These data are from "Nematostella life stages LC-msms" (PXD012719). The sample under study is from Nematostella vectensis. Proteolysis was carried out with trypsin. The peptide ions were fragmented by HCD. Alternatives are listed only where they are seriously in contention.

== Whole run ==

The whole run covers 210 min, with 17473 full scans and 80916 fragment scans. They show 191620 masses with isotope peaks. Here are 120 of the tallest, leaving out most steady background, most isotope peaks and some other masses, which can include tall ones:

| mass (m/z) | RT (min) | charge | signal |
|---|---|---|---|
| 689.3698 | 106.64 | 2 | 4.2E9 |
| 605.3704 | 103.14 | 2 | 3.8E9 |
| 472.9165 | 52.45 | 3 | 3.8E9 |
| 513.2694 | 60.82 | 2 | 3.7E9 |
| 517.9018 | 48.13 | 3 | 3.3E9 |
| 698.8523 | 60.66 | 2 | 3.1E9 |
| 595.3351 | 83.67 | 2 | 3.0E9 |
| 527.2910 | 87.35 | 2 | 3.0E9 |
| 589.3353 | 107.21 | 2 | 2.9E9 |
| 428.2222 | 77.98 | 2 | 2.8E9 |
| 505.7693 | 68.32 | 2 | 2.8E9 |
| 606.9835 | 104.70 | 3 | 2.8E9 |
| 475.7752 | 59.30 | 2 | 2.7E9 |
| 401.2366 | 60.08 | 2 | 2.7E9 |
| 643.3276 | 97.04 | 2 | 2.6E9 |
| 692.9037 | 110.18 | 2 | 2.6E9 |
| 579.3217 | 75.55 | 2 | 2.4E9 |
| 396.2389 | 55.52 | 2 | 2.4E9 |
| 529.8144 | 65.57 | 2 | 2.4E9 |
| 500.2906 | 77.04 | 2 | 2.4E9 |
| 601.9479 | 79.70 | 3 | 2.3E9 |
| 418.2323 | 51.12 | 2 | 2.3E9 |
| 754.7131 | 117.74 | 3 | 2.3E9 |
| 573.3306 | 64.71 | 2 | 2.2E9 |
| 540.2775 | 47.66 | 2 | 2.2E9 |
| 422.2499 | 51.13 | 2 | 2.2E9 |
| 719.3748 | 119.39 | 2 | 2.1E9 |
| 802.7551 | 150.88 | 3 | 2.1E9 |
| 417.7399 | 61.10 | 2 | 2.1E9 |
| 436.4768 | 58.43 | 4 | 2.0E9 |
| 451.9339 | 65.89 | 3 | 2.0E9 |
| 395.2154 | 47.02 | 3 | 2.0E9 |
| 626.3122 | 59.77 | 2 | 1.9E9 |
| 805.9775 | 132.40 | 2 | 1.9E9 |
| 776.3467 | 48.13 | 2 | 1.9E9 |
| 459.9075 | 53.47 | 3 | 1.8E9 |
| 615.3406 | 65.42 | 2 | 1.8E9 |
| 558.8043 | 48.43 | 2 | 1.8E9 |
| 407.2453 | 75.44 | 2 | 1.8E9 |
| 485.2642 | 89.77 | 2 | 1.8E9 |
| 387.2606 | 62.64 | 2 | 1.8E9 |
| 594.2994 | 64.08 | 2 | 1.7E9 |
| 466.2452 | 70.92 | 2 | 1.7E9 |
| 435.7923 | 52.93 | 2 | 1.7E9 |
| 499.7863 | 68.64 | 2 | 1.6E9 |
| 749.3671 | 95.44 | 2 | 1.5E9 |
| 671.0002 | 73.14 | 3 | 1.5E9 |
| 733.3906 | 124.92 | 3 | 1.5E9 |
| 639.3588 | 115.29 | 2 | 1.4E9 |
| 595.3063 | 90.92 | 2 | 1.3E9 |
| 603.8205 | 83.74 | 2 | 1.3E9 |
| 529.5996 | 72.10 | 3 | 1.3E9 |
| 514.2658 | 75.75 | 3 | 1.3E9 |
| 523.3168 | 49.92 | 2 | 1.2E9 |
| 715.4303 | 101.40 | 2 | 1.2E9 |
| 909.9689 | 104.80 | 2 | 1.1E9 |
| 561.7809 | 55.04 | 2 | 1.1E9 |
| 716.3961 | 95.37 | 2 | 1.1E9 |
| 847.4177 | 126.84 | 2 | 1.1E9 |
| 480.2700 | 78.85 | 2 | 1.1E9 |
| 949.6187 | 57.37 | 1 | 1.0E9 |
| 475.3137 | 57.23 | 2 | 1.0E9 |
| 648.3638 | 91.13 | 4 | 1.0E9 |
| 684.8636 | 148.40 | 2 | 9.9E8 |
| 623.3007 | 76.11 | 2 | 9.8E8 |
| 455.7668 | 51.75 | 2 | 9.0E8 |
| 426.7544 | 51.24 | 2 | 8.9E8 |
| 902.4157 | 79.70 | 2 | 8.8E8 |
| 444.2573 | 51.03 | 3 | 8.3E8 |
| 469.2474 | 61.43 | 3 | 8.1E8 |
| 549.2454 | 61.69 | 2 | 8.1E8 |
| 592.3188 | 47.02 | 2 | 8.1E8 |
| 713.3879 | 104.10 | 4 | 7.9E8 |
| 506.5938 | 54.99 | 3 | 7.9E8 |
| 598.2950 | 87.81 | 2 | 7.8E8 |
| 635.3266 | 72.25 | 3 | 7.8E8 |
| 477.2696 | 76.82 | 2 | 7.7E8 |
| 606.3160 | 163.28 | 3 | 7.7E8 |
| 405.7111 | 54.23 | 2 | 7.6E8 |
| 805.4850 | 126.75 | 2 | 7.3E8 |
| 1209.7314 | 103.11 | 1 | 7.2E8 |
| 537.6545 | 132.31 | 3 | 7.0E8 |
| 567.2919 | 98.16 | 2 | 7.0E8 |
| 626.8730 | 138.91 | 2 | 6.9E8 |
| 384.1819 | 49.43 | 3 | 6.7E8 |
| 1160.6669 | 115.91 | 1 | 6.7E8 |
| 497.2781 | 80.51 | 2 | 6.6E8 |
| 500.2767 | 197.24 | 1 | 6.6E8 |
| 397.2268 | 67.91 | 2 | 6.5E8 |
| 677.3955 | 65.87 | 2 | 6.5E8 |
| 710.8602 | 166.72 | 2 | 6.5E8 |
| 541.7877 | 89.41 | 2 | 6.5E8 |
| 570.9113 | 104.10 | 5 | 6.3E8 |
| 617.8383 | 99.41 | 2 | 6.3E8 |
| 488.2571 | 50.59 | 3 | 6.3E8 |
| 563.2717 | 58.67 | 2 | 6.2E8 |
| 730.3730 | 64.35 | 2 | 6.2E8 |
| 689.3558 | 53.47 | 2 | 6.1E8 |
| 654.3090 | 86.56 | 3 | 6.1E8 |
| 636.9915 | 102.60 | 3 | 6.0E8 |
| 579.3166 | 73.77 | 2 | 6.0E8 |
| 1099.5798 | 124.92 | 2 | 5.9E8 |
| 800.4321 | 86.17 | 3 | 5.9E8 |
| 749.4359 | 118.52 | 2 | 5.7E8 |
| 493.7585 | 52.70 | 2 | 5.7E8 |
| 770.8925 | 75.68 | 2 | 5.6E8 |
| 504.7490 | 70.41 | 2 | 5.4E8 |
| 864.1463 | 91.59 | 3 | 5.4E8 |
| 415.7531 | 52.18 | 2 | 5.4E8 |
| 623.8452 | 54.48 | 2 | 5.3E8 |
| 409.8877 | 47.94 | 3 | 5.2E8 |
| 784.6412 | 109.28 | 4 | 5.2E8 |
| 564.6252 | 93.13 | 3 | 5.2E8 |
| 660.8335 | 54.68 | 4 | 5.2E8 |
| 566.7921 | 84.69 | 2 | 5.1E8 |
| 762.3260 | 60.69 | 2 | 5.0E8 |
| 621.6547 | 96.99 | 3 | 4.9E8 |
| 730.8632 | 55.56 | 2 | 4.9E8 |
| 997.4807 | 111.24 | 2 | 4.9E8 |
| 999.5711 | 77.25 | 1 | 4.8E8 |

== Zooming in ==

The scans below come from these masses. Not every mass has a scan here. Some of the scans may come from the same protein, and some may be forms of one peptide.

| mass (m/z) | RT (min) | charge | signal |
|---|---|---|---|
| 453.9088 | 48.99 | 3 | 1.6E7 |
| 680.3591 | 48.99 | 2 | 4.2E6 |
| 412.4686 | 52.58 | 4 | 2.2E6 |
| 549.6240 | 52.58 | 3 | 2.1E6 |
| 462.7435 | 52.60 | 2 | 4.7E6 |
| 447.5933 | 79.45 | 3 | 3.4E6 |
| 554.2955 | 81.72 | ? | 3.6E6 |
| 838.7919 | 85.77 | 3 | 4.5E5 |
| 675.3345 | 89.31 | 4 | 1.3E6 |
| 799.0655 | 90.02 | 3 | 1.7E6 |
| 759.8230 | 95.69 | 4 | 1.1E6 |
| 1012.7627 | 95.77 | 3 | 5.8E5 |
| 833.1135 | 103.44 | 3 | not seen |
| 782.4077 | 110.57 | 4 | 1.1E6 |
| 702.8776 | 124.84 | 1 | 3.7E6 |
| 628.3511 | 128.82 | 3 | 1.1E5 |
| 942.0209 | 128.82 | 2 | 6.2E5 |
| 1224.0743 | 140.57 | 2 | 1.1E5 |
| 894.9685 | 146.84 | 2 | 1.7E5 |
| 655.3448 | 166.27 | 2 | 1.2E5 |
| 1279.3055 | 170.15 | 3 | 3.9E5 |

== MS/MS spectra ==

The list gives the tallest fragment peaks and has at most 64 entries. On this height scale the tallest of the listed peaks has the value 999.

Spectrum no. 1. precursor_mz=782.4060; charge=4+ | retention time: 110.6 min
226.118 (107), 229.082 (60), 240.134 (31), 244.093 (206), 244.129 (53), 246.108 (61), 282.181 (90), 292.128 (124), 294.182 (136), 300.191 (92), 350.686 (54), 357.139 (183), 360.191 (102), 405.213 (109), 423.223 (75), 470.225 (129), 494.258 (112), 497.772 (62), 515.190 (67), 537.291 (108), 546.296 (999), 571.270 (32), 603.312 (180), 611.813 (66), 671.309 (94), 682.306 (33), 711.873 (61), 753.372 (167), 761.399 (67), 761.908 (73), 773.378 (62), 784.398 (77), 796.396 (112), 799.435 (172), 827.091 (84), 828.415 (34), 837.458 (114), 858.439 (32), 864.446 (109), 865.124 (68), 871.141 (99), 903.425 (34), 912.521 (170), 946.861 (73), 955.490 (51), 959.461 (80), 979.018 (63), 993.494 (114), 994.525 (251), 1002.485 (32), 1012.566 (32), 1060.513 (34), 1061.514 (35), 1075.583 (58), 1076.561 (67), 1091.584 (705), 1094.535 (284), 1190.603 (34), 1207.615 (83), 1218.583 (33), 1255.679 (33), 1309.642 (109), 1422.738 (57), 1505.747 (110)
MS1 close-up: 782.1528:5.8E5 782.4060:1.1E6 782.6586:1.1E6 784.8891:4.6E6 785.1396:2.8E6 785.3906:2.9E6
Peptide call: DKPVYPVIYDSNNVVLSMPPIINGEHSK picked at isotope +1
ID confidence: confident
Ion assignments:
| m/z | ion |
|---|---|
| 226.118 | b2-H2O |
| 244.129 | b2 |
| 282.181 | int(VLS-H2O) |
| 300.191 | int(VLS) |
| 350.686 | b6++ |
| 360.191 | int(PVY) |
| 423.223 | b4-NH3 |
| 497.772 | y9++ |
| 537.291 | y10-H2O++ |
| 546.296 | y10++ |
| 603.312 | b5 |
| 611.813 | y11++ |
| 671.309 | y6 |
| 711.873 | y13++ |
| 753.372 | b13++ |
| 761.399 | y14++ |
| 761.908 | y14++ M+1 |
| 784.398 | y7 |
| 799.435 | b7 |
| 912.521 | b8 |
| 994.525 | y9 |
| 1075.583 | b9 |
| 1091.584 | y10 |
| 1190.603 | b10 |
| 1309.642 | y12 |
| 1422.738 | y13 |
| 1505.747 | b13 |

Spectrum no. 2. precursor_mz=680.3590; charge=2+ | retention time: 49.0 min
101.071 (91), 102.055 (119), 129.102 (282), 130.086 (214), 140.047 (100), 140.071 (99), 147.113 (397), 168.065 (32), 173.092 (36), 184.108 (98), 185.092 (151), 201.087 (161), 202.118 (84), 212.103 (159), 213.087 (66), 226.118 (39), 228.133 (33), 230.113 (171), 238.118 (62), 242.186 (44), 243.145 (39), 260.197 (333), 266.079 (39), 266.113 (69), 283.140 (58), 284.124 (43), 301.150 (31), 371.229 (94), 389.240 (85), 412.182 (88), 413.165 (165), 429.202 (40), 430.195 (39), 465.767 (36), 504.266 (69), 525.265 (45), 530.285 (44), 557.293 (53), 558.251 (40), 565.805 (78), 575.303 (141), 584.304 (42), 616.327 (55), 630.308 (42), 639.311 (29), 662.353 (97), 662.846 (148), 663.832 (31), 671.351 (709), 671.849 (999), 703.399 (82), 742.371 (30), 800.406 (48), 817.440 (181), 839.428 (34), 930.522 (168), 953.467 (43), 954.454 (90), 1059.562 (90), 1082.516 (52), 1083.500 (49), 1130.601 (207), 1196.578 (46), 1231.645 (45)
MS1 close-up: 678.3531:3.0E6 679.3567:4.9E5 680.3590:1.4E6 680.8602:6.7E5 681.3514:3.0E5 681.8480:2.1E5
Peptide call: QTAELNKADELK
ID confidence: confident
Ion assignments:
| m/z | ion |
|---|---|
| 101.071 | a1 |
| 102.055 | imm E |
| 129.102 | y1-H2O |
| 130.086 | y1-NH3 |
| 147.113 | y1 |
| 173.092 | int(TA) |
| 201.087 | int(AE) |
| 202.118 | a2 |
| 212.103 | b2-H2O |
| 213.087 | b2-NH3 |
| 228.133 | int(LN) |
| 230.113 | b2 |
| 242.186 | y2-H2O |
| 243.145 | int(NK) |
| 260.197 | y2 |
| 283.140 | b3-H2O |
| 284.124 | b3-NH3 |
| 301.150 | b3 |
| 371.229 | y3-H2O |
| 389.240 | y3 |
| 412.182 | b4-H2O |
| 413.165 | b4-NH3 |
| 430.195 | b4 |
| 465.767 | y8++ |
| 504.266 | y4 |
| 525.265 | b5-H2O |
| 530.285 | y9++ |
| 557.293 | y5-H2O |
| 565.805 | y10++ |
| 575.303 | y5 |
| 616.327 | y11++ |
| 639.311 | b6-H2O |
| 671.351 | p-H2O++ |
| 671.849 | p-NH3++ |
| 703.399 | y6 |
| 800.406 | y7-NH3 |
| 817.440 | y7 |
| 839.428 | b8-NH3 |
| 930.522 | y8 |
| 953.467 | b9-H2O |
| 954.454 | b9-NH3 |
| 1059.562 | y9 |
| 1082.516 | b10-H2O |
| 1083.500 | b10-NH3 |
| 1130.601 | y10 |
| 1196.578 | b11-NH3 |
| 1231.645 | y11 |

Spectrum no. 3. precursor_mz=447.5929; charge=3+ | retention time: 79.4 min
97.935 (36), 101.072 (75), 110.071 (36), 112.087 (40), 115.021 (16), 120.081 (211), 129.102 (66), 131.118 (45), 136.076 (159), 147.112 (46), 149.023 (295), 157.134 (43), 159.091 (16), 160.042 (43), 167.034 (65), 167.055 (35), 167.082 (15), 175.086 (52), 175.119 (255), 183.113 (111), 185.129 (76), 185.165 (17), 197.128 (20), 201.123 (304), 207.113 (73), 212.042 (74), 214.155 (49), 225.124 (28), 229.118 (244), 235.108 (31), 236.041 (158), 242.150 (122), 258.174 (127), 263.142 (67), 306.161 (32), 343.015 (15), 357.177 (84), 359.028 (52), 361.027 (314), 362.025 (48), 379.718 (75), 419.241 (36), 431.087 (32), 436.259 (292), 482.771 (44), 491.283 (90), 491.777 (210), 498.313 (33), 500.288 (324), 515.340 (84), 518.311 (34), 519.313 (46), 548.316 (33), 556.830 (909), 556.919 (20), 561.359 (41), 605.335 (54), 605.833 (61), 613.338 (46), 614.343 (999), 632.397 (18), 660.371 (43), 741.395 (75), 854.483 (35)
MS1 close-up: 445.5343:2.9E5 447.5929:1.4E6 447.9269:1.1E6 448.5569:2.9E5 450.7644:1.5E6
Peptide call: IDIQIQDALRR
ID confidence: confident
Ion assignments:
| m/z | ion |
|---|---|
| 101.072 | imm Q |
| 112.087 | imm R-NH3 |
| 157.134 | int(AL-CO) |
| 175.119 | y1 |
| 185.129 | int(AL) |
| 201.123 | a2 |
| 214.155 | int(IQ-CO) |
| 229.118 | b2 |
| 242.150 | int(IQ) |
| 258.174 | y4++ |
| 357.177 | int(DIQ) |
| 379.718 | y6++ |
| 436.259 | y7++ |
| 491.283 | y8-H2O++ |
| 491.777 | y8-NH3++ |
| 498.313 | y4-NH3 |
| 500.288 | y8++ |
| 515.340 | y4 |
| 548.316 | y9-NH3++ |
| 556.830 | y9++ |
| 605.335 | y10-H2O++ |
| 605.833 | y10-NH3++ |
| 613.338 | y5-NH3 |
| 614.343 | y10++ |
| 741.395 | y6-NH3 |
| 854.483 | y7-NH3 |

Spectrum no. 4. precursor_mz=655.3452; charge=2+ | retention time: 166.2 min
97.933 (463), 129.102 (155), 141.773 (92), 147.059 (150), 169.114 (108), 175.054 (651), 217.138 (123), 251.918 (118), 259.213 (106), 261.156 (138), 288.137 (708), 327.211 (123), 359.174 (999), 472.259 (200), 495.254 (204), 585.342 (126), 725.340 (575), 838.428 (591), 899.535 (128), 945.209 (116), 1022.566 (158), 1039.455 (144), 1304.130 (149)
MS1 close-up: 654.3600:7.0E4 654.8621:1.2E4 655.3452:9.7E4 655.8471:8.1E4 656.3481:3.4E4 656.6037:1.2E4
Peptide call: [Carbamyl]-MIAILTESFGGK
ID confidence: fairly confident
Ion assignments:
| m/z | ion |
|---|---|
| 129.102 | y1-H2O |
| 147.059 | a1 |
| 175.054 | b1 |
| 261.156 | y3 |
| 288.137 | b2 |
| 359.174 | b3 |
| 472.259 | b4 |
| 495.254 | y5 |
| 585.342 | b5 |
| 725.340 | y7 |
| 838.428 | y8 |
| 1022.566 | y10 |

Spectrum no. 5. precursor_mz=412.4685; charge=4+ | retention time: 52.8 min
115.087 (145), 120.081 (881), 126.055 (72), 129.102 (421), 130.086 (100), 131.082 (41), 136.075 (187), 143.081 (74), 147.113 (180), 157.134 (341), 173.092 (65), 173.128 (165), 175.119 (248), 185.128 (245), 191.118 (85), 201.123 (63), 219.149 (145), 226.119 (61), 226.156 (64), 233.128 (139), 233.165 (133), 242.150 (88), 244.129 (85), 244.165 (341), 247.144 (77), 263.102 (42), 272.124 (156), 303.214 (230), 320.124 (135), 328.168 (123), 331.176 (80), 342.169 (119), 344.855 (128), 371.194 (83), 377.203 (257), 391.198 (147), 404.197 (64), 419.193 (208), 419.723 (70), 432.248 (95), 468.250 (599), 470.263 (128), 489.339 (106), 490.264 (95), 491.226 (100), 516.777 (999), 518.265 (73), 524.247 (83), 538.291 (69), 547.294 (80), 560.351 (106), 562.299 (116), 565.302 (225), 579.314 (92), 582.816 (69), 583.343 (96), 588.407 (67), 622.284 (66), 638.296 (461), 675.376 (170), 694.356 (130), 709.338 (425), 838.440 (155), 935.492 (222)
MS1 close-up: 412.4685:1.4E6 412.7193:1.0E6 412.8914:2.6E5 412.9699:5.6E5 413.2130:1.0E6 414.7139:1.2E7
Peptide call: VFDGVPPPYDKEKR
ID confidence: confident
Ion assignments:
| m/z | ion |
|---|---|
| 120.081 | imm F |
| 136.075 | imm Y |
| 175.119 | y1 |
| 219.149 | a2 |
| 244.129 | int(DK) |
| 247.144 | b2 |
| 263.102 | int(FD) |
| 272.124 | int(DGV) |
| 303.214 | y2 |
| 320.124 | int(FDG) |
| 344.855 | y8+++ |
| 377.203 | y9+++ |
| 391.198 | a4 |
| 419.193 | b4 |
| 419.723 | y6++ |
| 468.250 | y7++ |
| 490.264 | a5 |
| 516.777 | y8++ |
| 518.265 | b5 |
| 560.351 | y4 |
| 565.302 | y9++ |
| 675.376 | y5 |
| 694.356 | b7-H2O |
| 838.440 | y6 |
| 935.492 | y7 |

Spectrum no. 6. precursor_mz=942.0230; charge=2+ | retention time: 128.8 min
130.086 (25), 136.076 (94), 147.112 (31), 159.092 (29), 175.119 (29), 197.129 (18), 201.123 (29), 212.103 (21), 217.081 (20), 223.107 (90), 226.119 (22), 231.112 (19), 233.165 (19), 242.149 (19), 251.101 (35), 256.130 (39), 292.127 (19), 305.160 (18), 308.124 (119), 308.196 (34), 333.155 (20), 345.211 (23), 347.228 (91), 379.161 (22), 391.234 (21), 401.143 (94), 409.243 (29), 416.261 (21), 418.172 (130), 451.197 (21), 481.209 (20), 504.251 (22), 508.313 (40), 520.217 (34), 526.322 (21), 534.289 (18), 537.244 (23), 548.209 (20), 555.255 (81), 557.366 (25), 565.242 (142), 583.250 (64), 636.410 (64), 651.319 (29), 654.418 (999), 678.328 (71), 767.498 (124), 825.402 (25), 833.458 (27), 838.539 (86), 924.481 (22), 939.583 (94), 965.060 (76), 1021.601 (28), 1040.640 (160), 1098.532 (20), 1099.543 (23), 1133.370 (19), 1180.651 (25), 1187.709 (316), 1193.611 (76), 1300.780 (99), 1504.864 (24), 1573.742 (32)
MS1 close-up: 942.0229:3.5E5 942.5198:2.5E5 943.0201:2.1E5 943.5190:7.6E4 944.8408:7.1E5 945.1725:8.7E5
Peptide call: SYGAGFIFTTALPPITVK
ID confidence: confident
Ion assignments:
| m/z | ion |
|---|---|
| 130.086 | y1-NH3 |
| 136.076 | imm Y |
| 147.112 | y1 |
| 201.123 | int(TV) |
| 223.107 | a2 |
| 251.101 | b2 |
| 292.127 | int(YGA) |
| 308.124 | b3 |
| 308.196 | int(LPP) |
| 333.155 | int(GAGF) |
| 347.228 | y3 |
| 379.161 | b4 |
| 409.243 | int(PPIT) |
| 418.172 | b5-H2O |
| 508.313 | int(PPITV) |
| 555.255 | a6 |
| 557.366 | y5 |
| 565.242 | b6-H2O |
| 583.250 | b6 |
| 636.410 | y6-H2O |
| 654.418 | y6 |
| 678.328 | b7-H2O |
| 767.498 | y7 |
| 825.402 | b8-H2O |
| 838.539 | y8 |
| 939.583 | y9 |
| 1040.640 | y10 |
| 1098.532 | b11-H2O |
| 1099.543 | b11-H2O M+1 |
| 1187.709 | y11 |
| 1300.780 | y12 |
| 1504.864 | y14 |

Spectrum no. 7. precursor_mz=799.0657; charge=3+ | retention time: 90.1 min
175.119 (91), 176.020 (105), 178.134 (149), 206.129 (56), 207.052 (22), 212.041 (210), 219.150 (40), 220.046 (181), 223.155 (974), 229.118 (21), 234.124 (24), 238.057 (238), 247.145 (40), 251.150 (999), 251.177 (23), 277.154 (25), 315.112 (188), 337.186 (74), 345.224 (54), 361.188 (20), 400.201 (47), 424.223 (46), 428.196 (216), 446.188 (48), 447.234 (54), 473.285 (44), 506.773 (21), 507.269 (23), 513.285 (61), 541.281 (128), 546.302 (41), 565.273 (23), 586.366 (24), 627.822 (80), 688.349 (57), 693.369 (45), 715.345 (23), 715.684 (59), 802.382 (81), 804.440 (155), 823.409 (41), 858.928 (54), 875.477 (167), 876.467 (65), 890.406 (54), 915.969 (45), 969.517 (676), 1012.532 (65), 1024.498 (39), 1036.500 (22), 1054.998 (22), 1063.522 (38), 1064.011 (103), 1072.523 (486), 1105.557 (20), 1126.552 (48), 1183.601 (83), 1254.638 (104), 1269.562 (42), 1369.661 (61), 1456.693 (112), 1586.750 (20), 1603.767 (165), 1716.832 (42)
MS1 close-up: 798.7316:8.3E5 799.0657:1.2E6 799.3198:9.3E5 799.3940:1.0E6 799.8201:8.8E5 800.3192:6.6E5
Peptide call: HLPGC[Carbamidomethyl]LIFSDAGNHASMIQGIR picked at isotope +1
ID confidence: confident
Ion assignments:
| m/z | ion |
|---|---|
| 175.119 | y1 |
| 223.155 | a2 |
| 251.150 | b2 |
| 315.112 | int(PGC[Carbamidomethyl]) |
| 345.224 | y3 |
| 428.196 | int(LPGC[Carbamidomethyl]) |
| 473.285 | y4 |
| 506.773 | y9++ |
| 541.281 | int(PGC[Carbamidomethyl]LI) |
| 586.366 | y5 |
| 627.822 | y12++ |
| 688.349 | int(PGC[Carbamidomethyl]LIF) |
| 715.345 | y20+++ |
| 715.684 | y20+++ M+1 |
| 802.382 | y15++ |
| 804.440 | y7 |
| 858.928 | y16++ |
| 875.477 | y8 |
| 1012.532 | y9 |
| 1063.522 | y20-H2O++ |
| 1064.011 | y20-NH3++ |
| 1072.523 | y20++ |
| 1183.601 | y11 |
| 1254.638 | y12 |
| 1369.661 | y13 |
| 1456.693 | y14 |
| 1586.750 | y15-NH3 |
| 1603.767 | y15 |

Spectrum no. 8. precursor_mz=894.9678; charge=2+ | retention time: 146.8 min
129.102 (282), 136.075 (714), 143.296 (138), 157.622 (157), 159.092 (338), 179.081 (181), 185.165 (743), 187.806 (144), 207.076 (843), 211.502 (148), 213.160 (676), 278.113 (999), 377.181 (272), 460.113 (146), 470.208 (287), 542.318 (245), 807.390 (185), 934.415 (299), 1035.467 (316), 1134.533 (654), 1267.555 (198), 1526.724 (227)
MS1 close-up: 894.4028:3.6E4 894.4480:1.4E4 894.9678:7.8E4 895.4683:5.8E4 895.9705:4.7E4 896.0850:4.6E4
Peptide call: IVLDTLVTMFSVYC[Carbamidomethyl]K
ID confidence: fairly confident
Ion assignments:
| m/z | ion |
|---|---|
| 129.102 | y1-H2O |
| 136.075 | imm Y |
| 185.165 | a2 |
| 213.160 | b2 |
| 470.208 | y3 |
| 542.318 | b5 |
| 934.415 | y7 |
| 1035.467 | y8 |
| 1134.533 | y9 |

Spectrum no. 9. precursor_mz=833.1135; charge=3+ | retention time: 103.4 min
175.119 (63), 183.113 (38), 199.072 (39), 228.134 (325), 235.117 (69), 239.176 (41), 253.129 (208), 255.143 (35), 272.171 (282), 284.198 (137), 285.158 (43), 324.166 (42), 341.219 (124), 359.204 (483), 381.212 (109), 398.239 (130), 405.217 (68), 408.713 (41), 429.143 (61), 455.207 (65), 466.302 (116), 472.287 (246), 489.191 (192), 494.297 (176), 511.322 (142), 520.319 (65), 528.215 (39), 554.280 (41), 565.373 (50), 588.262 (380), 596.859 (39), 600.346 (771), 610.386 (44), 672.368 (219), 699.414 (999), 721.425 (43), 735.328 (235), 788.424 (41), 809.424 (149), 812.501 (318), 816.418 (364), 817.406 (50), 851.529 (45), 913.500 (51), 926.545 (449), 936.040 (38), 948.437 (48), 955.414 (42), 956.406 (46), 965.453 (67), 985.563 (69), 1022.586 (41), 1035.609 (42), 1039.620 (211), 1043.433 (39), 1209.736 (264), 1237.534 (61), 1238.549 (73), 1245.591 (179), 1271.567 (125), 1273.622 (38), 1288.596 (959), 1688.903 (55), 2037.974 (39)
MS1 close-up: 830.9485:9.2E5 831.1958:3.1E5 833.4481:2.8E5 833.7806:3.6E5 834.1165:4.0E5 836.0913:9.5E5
Peptide call: C[Pyro-carbamidomethyl]GEVVVNGRPVGIVGVLHPDVVSR
ID confidence: doubtful
Ion assignments:
| m/z | ion |
|---|---|
| 175.119 | y1 |
| 405.217 | y7++ |
| 429.143 | b4 |
| 528.215 | b5 |
| 672.368 | y6 |
| 788.424 | b16++ |
| 809.424 | y7 |
| 913.500 | b18++ |
| 936.040 | y18++ |
| 985.563 | y19++ |
| 1688.903 | b17 |

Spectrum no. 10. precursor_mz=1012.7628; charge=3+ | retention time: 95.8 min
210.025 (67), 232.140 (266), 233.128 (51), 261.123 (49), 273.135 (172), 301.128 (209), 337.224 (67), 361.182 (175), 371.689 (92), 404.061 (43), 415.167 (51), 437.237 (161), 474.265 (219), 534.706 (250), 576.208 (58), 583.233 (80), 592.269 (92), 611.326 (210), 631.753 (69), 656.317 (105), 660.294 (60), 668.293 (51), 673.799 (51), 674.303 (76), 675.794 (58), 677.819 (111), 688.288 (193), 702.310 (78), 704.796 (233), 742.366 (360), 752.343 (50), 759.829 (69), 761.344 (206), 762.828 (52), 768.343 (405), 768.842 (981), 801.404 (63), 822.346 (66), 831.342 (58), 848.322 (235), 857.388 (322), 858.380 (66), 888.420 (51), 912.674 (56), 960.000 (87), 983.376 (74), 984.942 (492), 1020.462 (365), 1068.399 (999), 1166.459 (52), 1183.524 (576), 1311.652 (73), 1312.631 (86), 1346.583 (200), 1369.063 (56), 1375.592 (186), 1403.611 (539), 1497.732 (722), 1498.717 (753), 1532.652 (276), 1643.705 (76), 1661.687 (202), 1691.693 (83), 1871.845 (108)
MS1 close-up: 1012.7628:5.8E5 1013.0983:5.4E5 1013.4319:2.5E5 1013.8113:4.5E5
Peptide call: HYGGC[Carbamidomethyl]LC[Carbamidomethyl]YGPPIEEGYYYDMHLEGR
ID confidence: confident
Ion assignments:
| m/z | ion |
|---|---|
| 232.140 | y2 |
| 273.135 | a2 |
| 301.128 | b2 |
| 361.182 | y3 |
| 371.689 | y6++ |
| 415.167 | b4 |
| 437.237 | int(PPIE) |
| 474.265 | y4 |
| 534.706 | b9++ |
| 583.233 | b10++ |
| 592.269 | y9++ |
| 611.326 | y5 |
| 631.753 | b11++ |
| 660.294 | a6 |
| 673.799 | y10++ |
| 674.303 | y10++ M+1 |
| 688.288 | b6 |
| 702.310 | y11++ |
| 742.366 | y6 |
| 822.346 | y13-H2O++ |
| 831.342 | y13++ |
| 848.322 | b7 |
| 857.388 | y7 |
| 984.942 | y16++ |
| 1020.462 | y8 |
| 1068.399 | b9 |
| 1183.524 | y9 |
| 1346.583 | y10 |
| 1375.592 | b12 |
| 1403.611 | y11 |
| 1532.652 | y12 |
| 1643.705 | y13-H2O |
| 1661.687 | y13 |
| 1871.845 | y15 |

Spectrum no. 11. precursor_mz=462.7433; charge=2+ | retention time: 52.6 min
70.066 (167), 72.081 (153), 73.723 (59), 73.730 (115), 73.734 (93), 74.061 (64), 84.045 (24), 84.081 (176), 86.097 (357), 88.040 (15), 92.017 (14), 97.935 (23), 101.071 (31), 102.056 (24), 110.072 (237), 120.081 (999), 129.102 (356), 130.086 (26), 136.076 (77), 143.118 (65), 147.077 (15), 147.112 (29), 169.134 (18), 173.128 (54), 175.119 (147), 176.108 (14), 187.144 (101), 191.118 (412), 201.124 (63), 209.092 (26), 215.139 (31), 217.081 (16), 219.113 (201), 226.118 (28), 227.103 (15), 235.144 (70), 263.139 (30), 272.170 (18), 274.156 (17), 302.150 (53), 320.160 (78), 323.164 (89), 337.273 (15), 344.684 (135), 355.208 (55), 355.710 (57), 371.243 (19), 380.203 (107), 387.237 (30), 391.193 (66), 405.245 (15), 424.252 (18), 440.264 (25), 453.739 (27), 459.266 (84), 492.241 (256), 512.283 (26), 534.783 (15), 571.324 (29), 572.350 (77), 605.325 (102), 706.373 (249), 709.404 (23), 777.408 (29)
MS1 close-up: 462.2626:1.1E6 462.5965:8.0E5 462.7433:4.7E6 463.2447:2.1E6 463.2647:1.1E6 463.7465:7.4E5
Peptide call: FATLTSER
ID confidence: confident
Ion assignments:
| m/z | ion |
|---|---|
| 74.061 | imm T |
| 84.045 | imm E-H2O |
| 86.097 | imm L/I |
| 102.056 | imm E |
| 120.081 | imm F |
| 175.119 | y1 |
| 187.144 | int(TL-CO) |
| 191.118 | a2 |
| 215.139 | int(TL) |
| 217.081 | int(SE) |
| 219.113 | b2 |
| 302.150 | b3-H2O |
| 320.160 | b3 |
| 344.684 | y6-H2O++ |
| 380.203 | y7-H2O++ |
| 391.193 | y3 |
| 453.739 | p-H2O++ |
| 492.241 | y4 |
| 605.325 | y5 |
| 706.373 | y6 |
| 777.408 | y7 |

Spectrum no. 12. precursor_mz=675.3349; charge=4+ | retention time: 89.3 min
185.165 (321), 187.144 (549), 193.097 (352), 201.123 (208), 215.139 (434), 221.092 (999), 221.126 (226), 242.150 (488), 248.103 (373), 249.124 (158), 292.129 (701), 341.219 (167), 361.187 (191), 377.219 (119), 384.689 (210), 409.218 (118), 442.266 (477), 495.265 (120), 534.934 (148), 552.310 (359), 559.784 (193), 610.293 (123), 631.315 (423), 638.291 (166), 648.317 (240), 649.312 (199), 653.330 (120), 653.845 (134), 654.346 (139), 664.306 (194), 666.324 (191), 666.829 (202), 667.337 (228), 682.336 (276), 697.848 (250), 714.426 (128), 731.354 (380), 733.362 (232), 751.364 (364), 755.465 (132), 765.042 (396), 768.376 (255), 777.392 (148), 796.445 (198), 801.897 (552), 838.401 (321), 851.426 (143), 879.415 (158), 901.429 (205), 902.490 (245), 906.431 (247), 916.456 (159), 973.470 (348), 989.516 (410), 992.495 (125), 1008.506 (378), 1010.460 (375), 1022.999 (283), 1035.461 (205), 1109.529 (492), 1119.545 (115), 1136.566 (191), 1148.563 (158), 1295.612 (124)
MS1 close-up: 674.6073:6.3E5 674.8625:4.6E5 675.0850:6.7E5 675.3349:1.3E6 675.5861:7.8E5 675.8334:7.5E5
Peptide call: YGALTFVDEVHAVGLYGHHGGGVGER picked at isotope +1
ID confidence: confident
Ion assignments:
| m/z | ion |
|---|---|
| 187.144 | int(LT-CO) |
| 193.097 | a2 |
| 215.139 | int(LT) |
| 221.092 | b2 |
| 221.126 | int(TF-CO) |
| 242.150 | int(GAL) |
| 249.124 | int(TF) |
| 292.129 | b3 |
| 341.219 | int(AVGL) |
| 361.187 | y3 |
| 384.689 | y8++ |
| 534.934 | y16+++ |
| 631.315 | y7 |
| 648.317 | y13++ |
| 649.312 | y19+++ |
| 653.330 | b6 |
| 682.336 | y20+++ |
| 697.848 | y14++ |
| 731.354 | y21+++ |
| 733.362 | y15++ |
| 765.042 | y22+++ |
| 768.376 | y8 |
| 801.897 | y16++ |
| 851.426 | y17++ |
| 973.470 | y19++ |
| 1022.999 | y20++ |
| 1119.545 | b22++ |
| 1295.612 | y13 |

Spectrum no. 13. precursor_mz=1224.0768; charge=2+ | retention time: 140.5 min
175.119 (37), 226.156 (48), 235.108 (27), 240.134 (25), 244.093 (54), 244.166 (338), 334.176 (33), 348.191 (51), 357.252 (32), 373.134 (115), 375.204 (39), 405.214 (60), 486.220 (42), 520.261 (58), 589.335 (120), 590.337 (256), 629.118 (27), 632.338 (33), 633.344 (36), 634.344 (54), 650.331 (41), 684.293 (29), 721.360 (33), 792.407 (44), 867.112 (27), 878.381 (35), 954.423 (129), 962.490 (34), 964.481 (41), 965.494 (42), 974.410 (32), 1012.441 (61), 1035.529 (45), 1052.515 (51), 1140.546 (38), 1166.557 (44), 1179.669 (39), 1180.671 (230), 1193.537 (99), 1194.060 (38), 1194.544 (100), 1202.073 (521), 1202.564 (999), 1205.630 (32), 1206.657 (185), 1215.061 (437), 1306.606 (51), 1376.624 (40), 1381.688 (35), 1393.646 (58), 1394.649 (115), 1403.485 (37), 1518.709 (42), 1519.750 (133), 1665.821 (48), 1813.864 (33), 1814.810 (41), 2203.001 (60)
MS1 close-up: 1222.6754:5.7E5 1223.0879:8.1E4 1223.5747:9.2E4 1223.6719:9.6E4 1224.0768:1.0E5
Peptide call: DQELFFFHELSPGSC[Carbamidomethyl]FFLPK picked at isotope +2
ID confidence: fairly confident
Ion assignments:
| m/z | ion |
|---|---|
| 226.156 | y2-H2O |
| 244.093 | b2 |
| 244.166 | y2 |
| 357.252 | y3 |
| 373.134 | b3 |
| 486.220 | b4 |
| 1052.515 | y9 |
| 1193.537 | b9 |
| 1194.544 | b9 M+1 |
| 1306.606 | b10 |
| 1376.624 | b11-NH3 |
| 1381.688 | y12 |
| 1393.646 | b11 |
| 1394.649 | b11 M+1 |
| 1665.821 | y14 |

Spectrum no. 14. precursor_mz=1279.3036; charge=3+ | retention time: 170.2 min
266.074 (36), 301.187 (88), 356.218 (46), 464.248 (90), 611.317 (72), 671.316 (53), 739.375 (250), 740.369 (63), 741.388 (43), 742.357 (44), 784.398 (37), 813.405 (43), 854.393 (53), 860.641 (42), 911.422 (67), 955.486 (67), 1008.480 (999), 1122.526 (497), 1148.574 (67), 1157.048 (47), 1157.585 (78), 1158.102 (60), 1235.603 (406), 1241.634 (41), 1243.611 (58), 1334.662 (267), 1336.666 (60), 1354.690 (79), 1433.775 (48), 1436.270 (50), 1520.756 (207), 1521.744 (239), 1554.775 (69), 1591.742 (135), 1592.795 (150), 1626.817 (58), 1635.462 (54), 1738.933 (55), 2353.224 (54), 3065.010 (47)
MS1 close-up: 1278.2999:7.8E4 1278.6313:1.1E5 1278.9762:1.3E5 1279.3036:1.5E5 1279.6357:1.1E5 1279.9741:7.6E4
Peptide call: IELWNQAEKELEAALNGFGQAWVLNPGDGAFYGPK picked at isotope +3
ID confidence: tentative
Lower-ranked matches: IELWNQAEKELEAALN[Deamidated]GFGQAWVLNPGDGAFYGPK picked at isotope +2 (doubtful); IELWNQAEKELEAALNGFGQ[Deamidated]AWVLNPGDGAFYGPK picked at isotope +2 (doubtful)
A deamidated peptide is hard to tell from a heavier isotope of the unmodified one.
Ion assignments (first sequence):
| m/z | ion |
|---|---|
| 301.187 | y3 |
| 356.218 | b3 |
| 464.248 | y4 |
| 611.317 | y5 |
| 739.375 | y7 |
| 784.398 | b6 |
| 813.405 | b14++ |
| 854.393 | y8 |
| 911.422 | y9 |
| 955.486 | b17++ |
| 1008.480 | y10 |
| 1122.526 | y11 |
| 1148.574 | b21-NH3++ |
| 1235.603 | y12 |
| 1334.662 | y13 |
| 1354.690 | b11 |
| 1520.756 | y14 |
| 1554.775 | b13 |

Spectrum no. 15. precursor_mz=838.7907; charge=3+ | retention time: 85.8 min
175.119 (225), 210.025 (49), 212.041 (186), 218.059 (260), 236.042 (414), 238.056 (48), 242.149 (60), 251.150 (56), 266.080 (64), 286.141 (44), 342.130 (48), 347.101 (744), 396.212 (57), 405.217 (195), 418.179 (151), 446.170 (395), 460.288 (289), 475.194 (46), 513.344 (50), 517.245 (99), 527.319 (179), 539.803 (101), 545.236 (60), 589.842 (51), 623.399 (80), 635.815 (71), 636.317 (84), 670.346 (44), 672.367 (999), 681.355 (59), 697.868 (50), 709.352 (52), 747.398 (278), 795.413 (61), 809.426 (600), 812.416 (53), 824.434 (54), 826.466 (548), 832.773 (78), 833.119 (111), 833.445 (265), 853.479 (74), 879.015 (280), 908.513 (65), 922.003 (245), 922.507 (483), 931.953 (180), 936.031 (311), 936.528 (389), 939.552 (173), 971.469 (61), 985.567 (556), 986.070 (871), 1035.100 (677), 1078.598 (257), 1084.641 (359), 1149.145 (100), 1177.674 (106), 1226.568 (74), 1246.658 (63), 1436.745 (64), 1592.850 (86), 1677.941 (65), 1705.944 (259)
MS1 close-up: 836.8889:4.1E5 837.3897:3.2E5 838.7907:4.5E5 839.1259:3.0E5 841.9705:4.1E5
Peptide call: C[Carbamidomethyl]GEVVVNGRPVGIVGVLHPDVVSR
ID confidence: confident
Ion assignments:
| m/z | ion |
|---|---|
| 175.119 | y1 |
| 218.059 | b2 |
| 251.150 | int(LH) |
| 286.141 | int(GEV) |
| 347.101 | b3 |
| 396.212 | y7-H2O++ |
| 405.217 | y7++ |
| 446.170 | b4 |
| 460.288 | y4 |
| 517.245 | a5 |
| 539.803 | y10++ |
| 545.236 | b5 |
| 672.367 | y6 |
| 747.398 | b15++ |
| 809.426 | y7 |
| 833.119 | p-NH3+++ |
| 853.479 | b17++ |
| 879.015 | y17++ |
| 922.003 | b18++ |
| 922.507 | y8 |
| 936.031 | y18++ |
| 936.528 | y18++ M+1 |
| 971.469 | b9 |
| 985.567 | y19++ |
| 986.070 | y19++ M+1 |
| 1035.100 | y20++ |
| 1078.598 | y10 |
| 1084.641 | y21++ |
| 1149.145 | y22++ |
| 1177.674 | y11 |
| 1592.850 | b16 |
| 1677.941 | a17 |
| 1705.944 | b17 |

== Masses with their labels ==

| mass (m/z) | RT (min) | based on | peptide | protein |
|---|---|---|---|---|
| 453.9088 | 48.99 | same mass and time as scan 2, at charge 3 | QTAELNKADELK | Large ribosomal subunit protein uL13 (A7SBZ8) |
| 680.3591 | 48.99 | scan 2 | QTAELNKADELK | Large ribosomal subunit protein uL13 (A7SBZ8) |
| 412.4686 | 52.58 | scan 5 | VFDGVPPPYDKEKR | Large ribosomal subunit protein uL13 (A7SBZ8) |
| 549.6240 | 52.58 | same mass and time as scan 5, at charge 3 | VFDGVPPPYDKEKR | Large ribosomal subunit protein uL13 (A7SBZ8) |
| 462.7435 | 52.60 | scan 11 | FATLTSER | threonine--tRNA ligase (A7SYN6) |
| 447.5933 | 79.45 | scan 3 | IDIQIQDALRR | threonine--tRNA ligase (A7SYN6) |
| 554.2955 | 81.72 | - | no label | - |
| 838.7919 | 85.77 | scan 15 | C[Carbamidomethyl]GEVVVNGRPVGIVGVLHPDVVSR | Phenylalanine--tRNA ligase beta subunit (A7SEN4) |
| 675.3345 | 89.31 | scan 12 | YGALTFVDEVHAVGLYGHHGGGVGER picked at isotope +1 | 5-aminolevulinate synthase (A7RQQ4) |
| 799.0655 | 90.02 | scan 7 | HLPGC[Carbamidomethyl]LIFSDAGNHASMIQGIR picked at isotope +1 | 5-aminolevulinate synthase (A7RQQ4) |
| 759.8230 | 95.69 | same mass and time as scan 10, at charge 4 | HYGGC[Carbamidomethyl]LC[Carbamidomethyl]YGPPIEEGYYYDMHLEGR | threonine--tRNA ligase (A7SYN6) |
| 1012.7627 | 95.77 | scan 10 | HYGGC[Carbamidomethyl]LC[Carbamidomethyl]YGPPIEEGYYYDMHLEGR | threonine--tRNA ligase (A7SYN6) |
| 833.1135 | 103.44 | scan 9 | C[Pyro-carbamidomethyl]GEVVVNGRPVGIVGVLHPDVVSR (only a guess) | Phenylalanine--tRNA ligase beta subunit (A7SEN4), if the peptide is right |
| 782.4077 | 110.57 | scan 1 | DKPVYPVIYDSNNVVLSMPPIINGEHSK picked at isotope +1 | Phenylalanine--tRNA ligase beta subunit (A7SEN4) |
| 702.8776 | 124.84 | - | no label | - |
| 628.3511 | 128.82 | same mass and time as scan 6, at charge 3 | SYGAGFIFTTALPPITVK | 5-aminolevulinate synthase (A7RQQ4) |
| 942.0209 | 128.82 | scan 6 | SYGAGFIFTTALPPITVK | 5-aminolevulinate synthase (A7RQQ4) |
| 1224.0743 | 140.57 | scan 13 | DQELFFFHELSPGSC[Carbamidomethyl]FFLPK picked at isotope +2 | threonine--tRNA ligase (A7SYN6) |
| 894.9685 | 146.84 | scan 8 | IVLDTLVTMFSVYC[Carbamidomethyl]K | Phenylalanine--tRNA ligase beta subunit (A7SEN4) |
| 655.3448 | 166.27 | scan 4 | [Carbamyl]-MIAILTESFGGK | threonine--tRNA ligase (A7SYN6) |
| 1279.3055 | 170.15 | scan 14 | IELWNQAEKELEAALNGFGQAWVLNPGDGAFYGPK picked at isotope +3 (uncertain) | threonine--tRNA ligase (A7SYN6) |

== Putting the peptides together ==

- Scans 1, 8 and 15: 3 peptides of Phenylalanine--tRNA ligase beta subunit (NEMVEDRAFT_v1g188942, A7SEN4). These scans cover residues 209-236, 258-272 and 546-569 of its 587 residues. Scan 9 may belong here too.
- Scans 2 and 5: 2 peptides of Large ribosomal subunit protein uL13 (NEMVEDRAFT_v1g188032, A7SBZ8). These scans cover residues 104-117 and 179-190 of its 201 residues.
- Scans 3, 4, 10, 11, 13 and 14: 6 peptides of threonine--tRNA ligase (NEMVEDRAFT_v1g219591, A7SYN6). These scans cover residues 4-28, 165-184, 345-390, 436-447 and 544-551 of its 559 residues.
- Scans 6, 7 and 12: 3 peptides of 5-aminolevulinate synthase (NEMVEDRAFT_v1g90289, A7RQQ4). These scans cover residues 223-244, 301-326 and 363-380 of its 530 residues.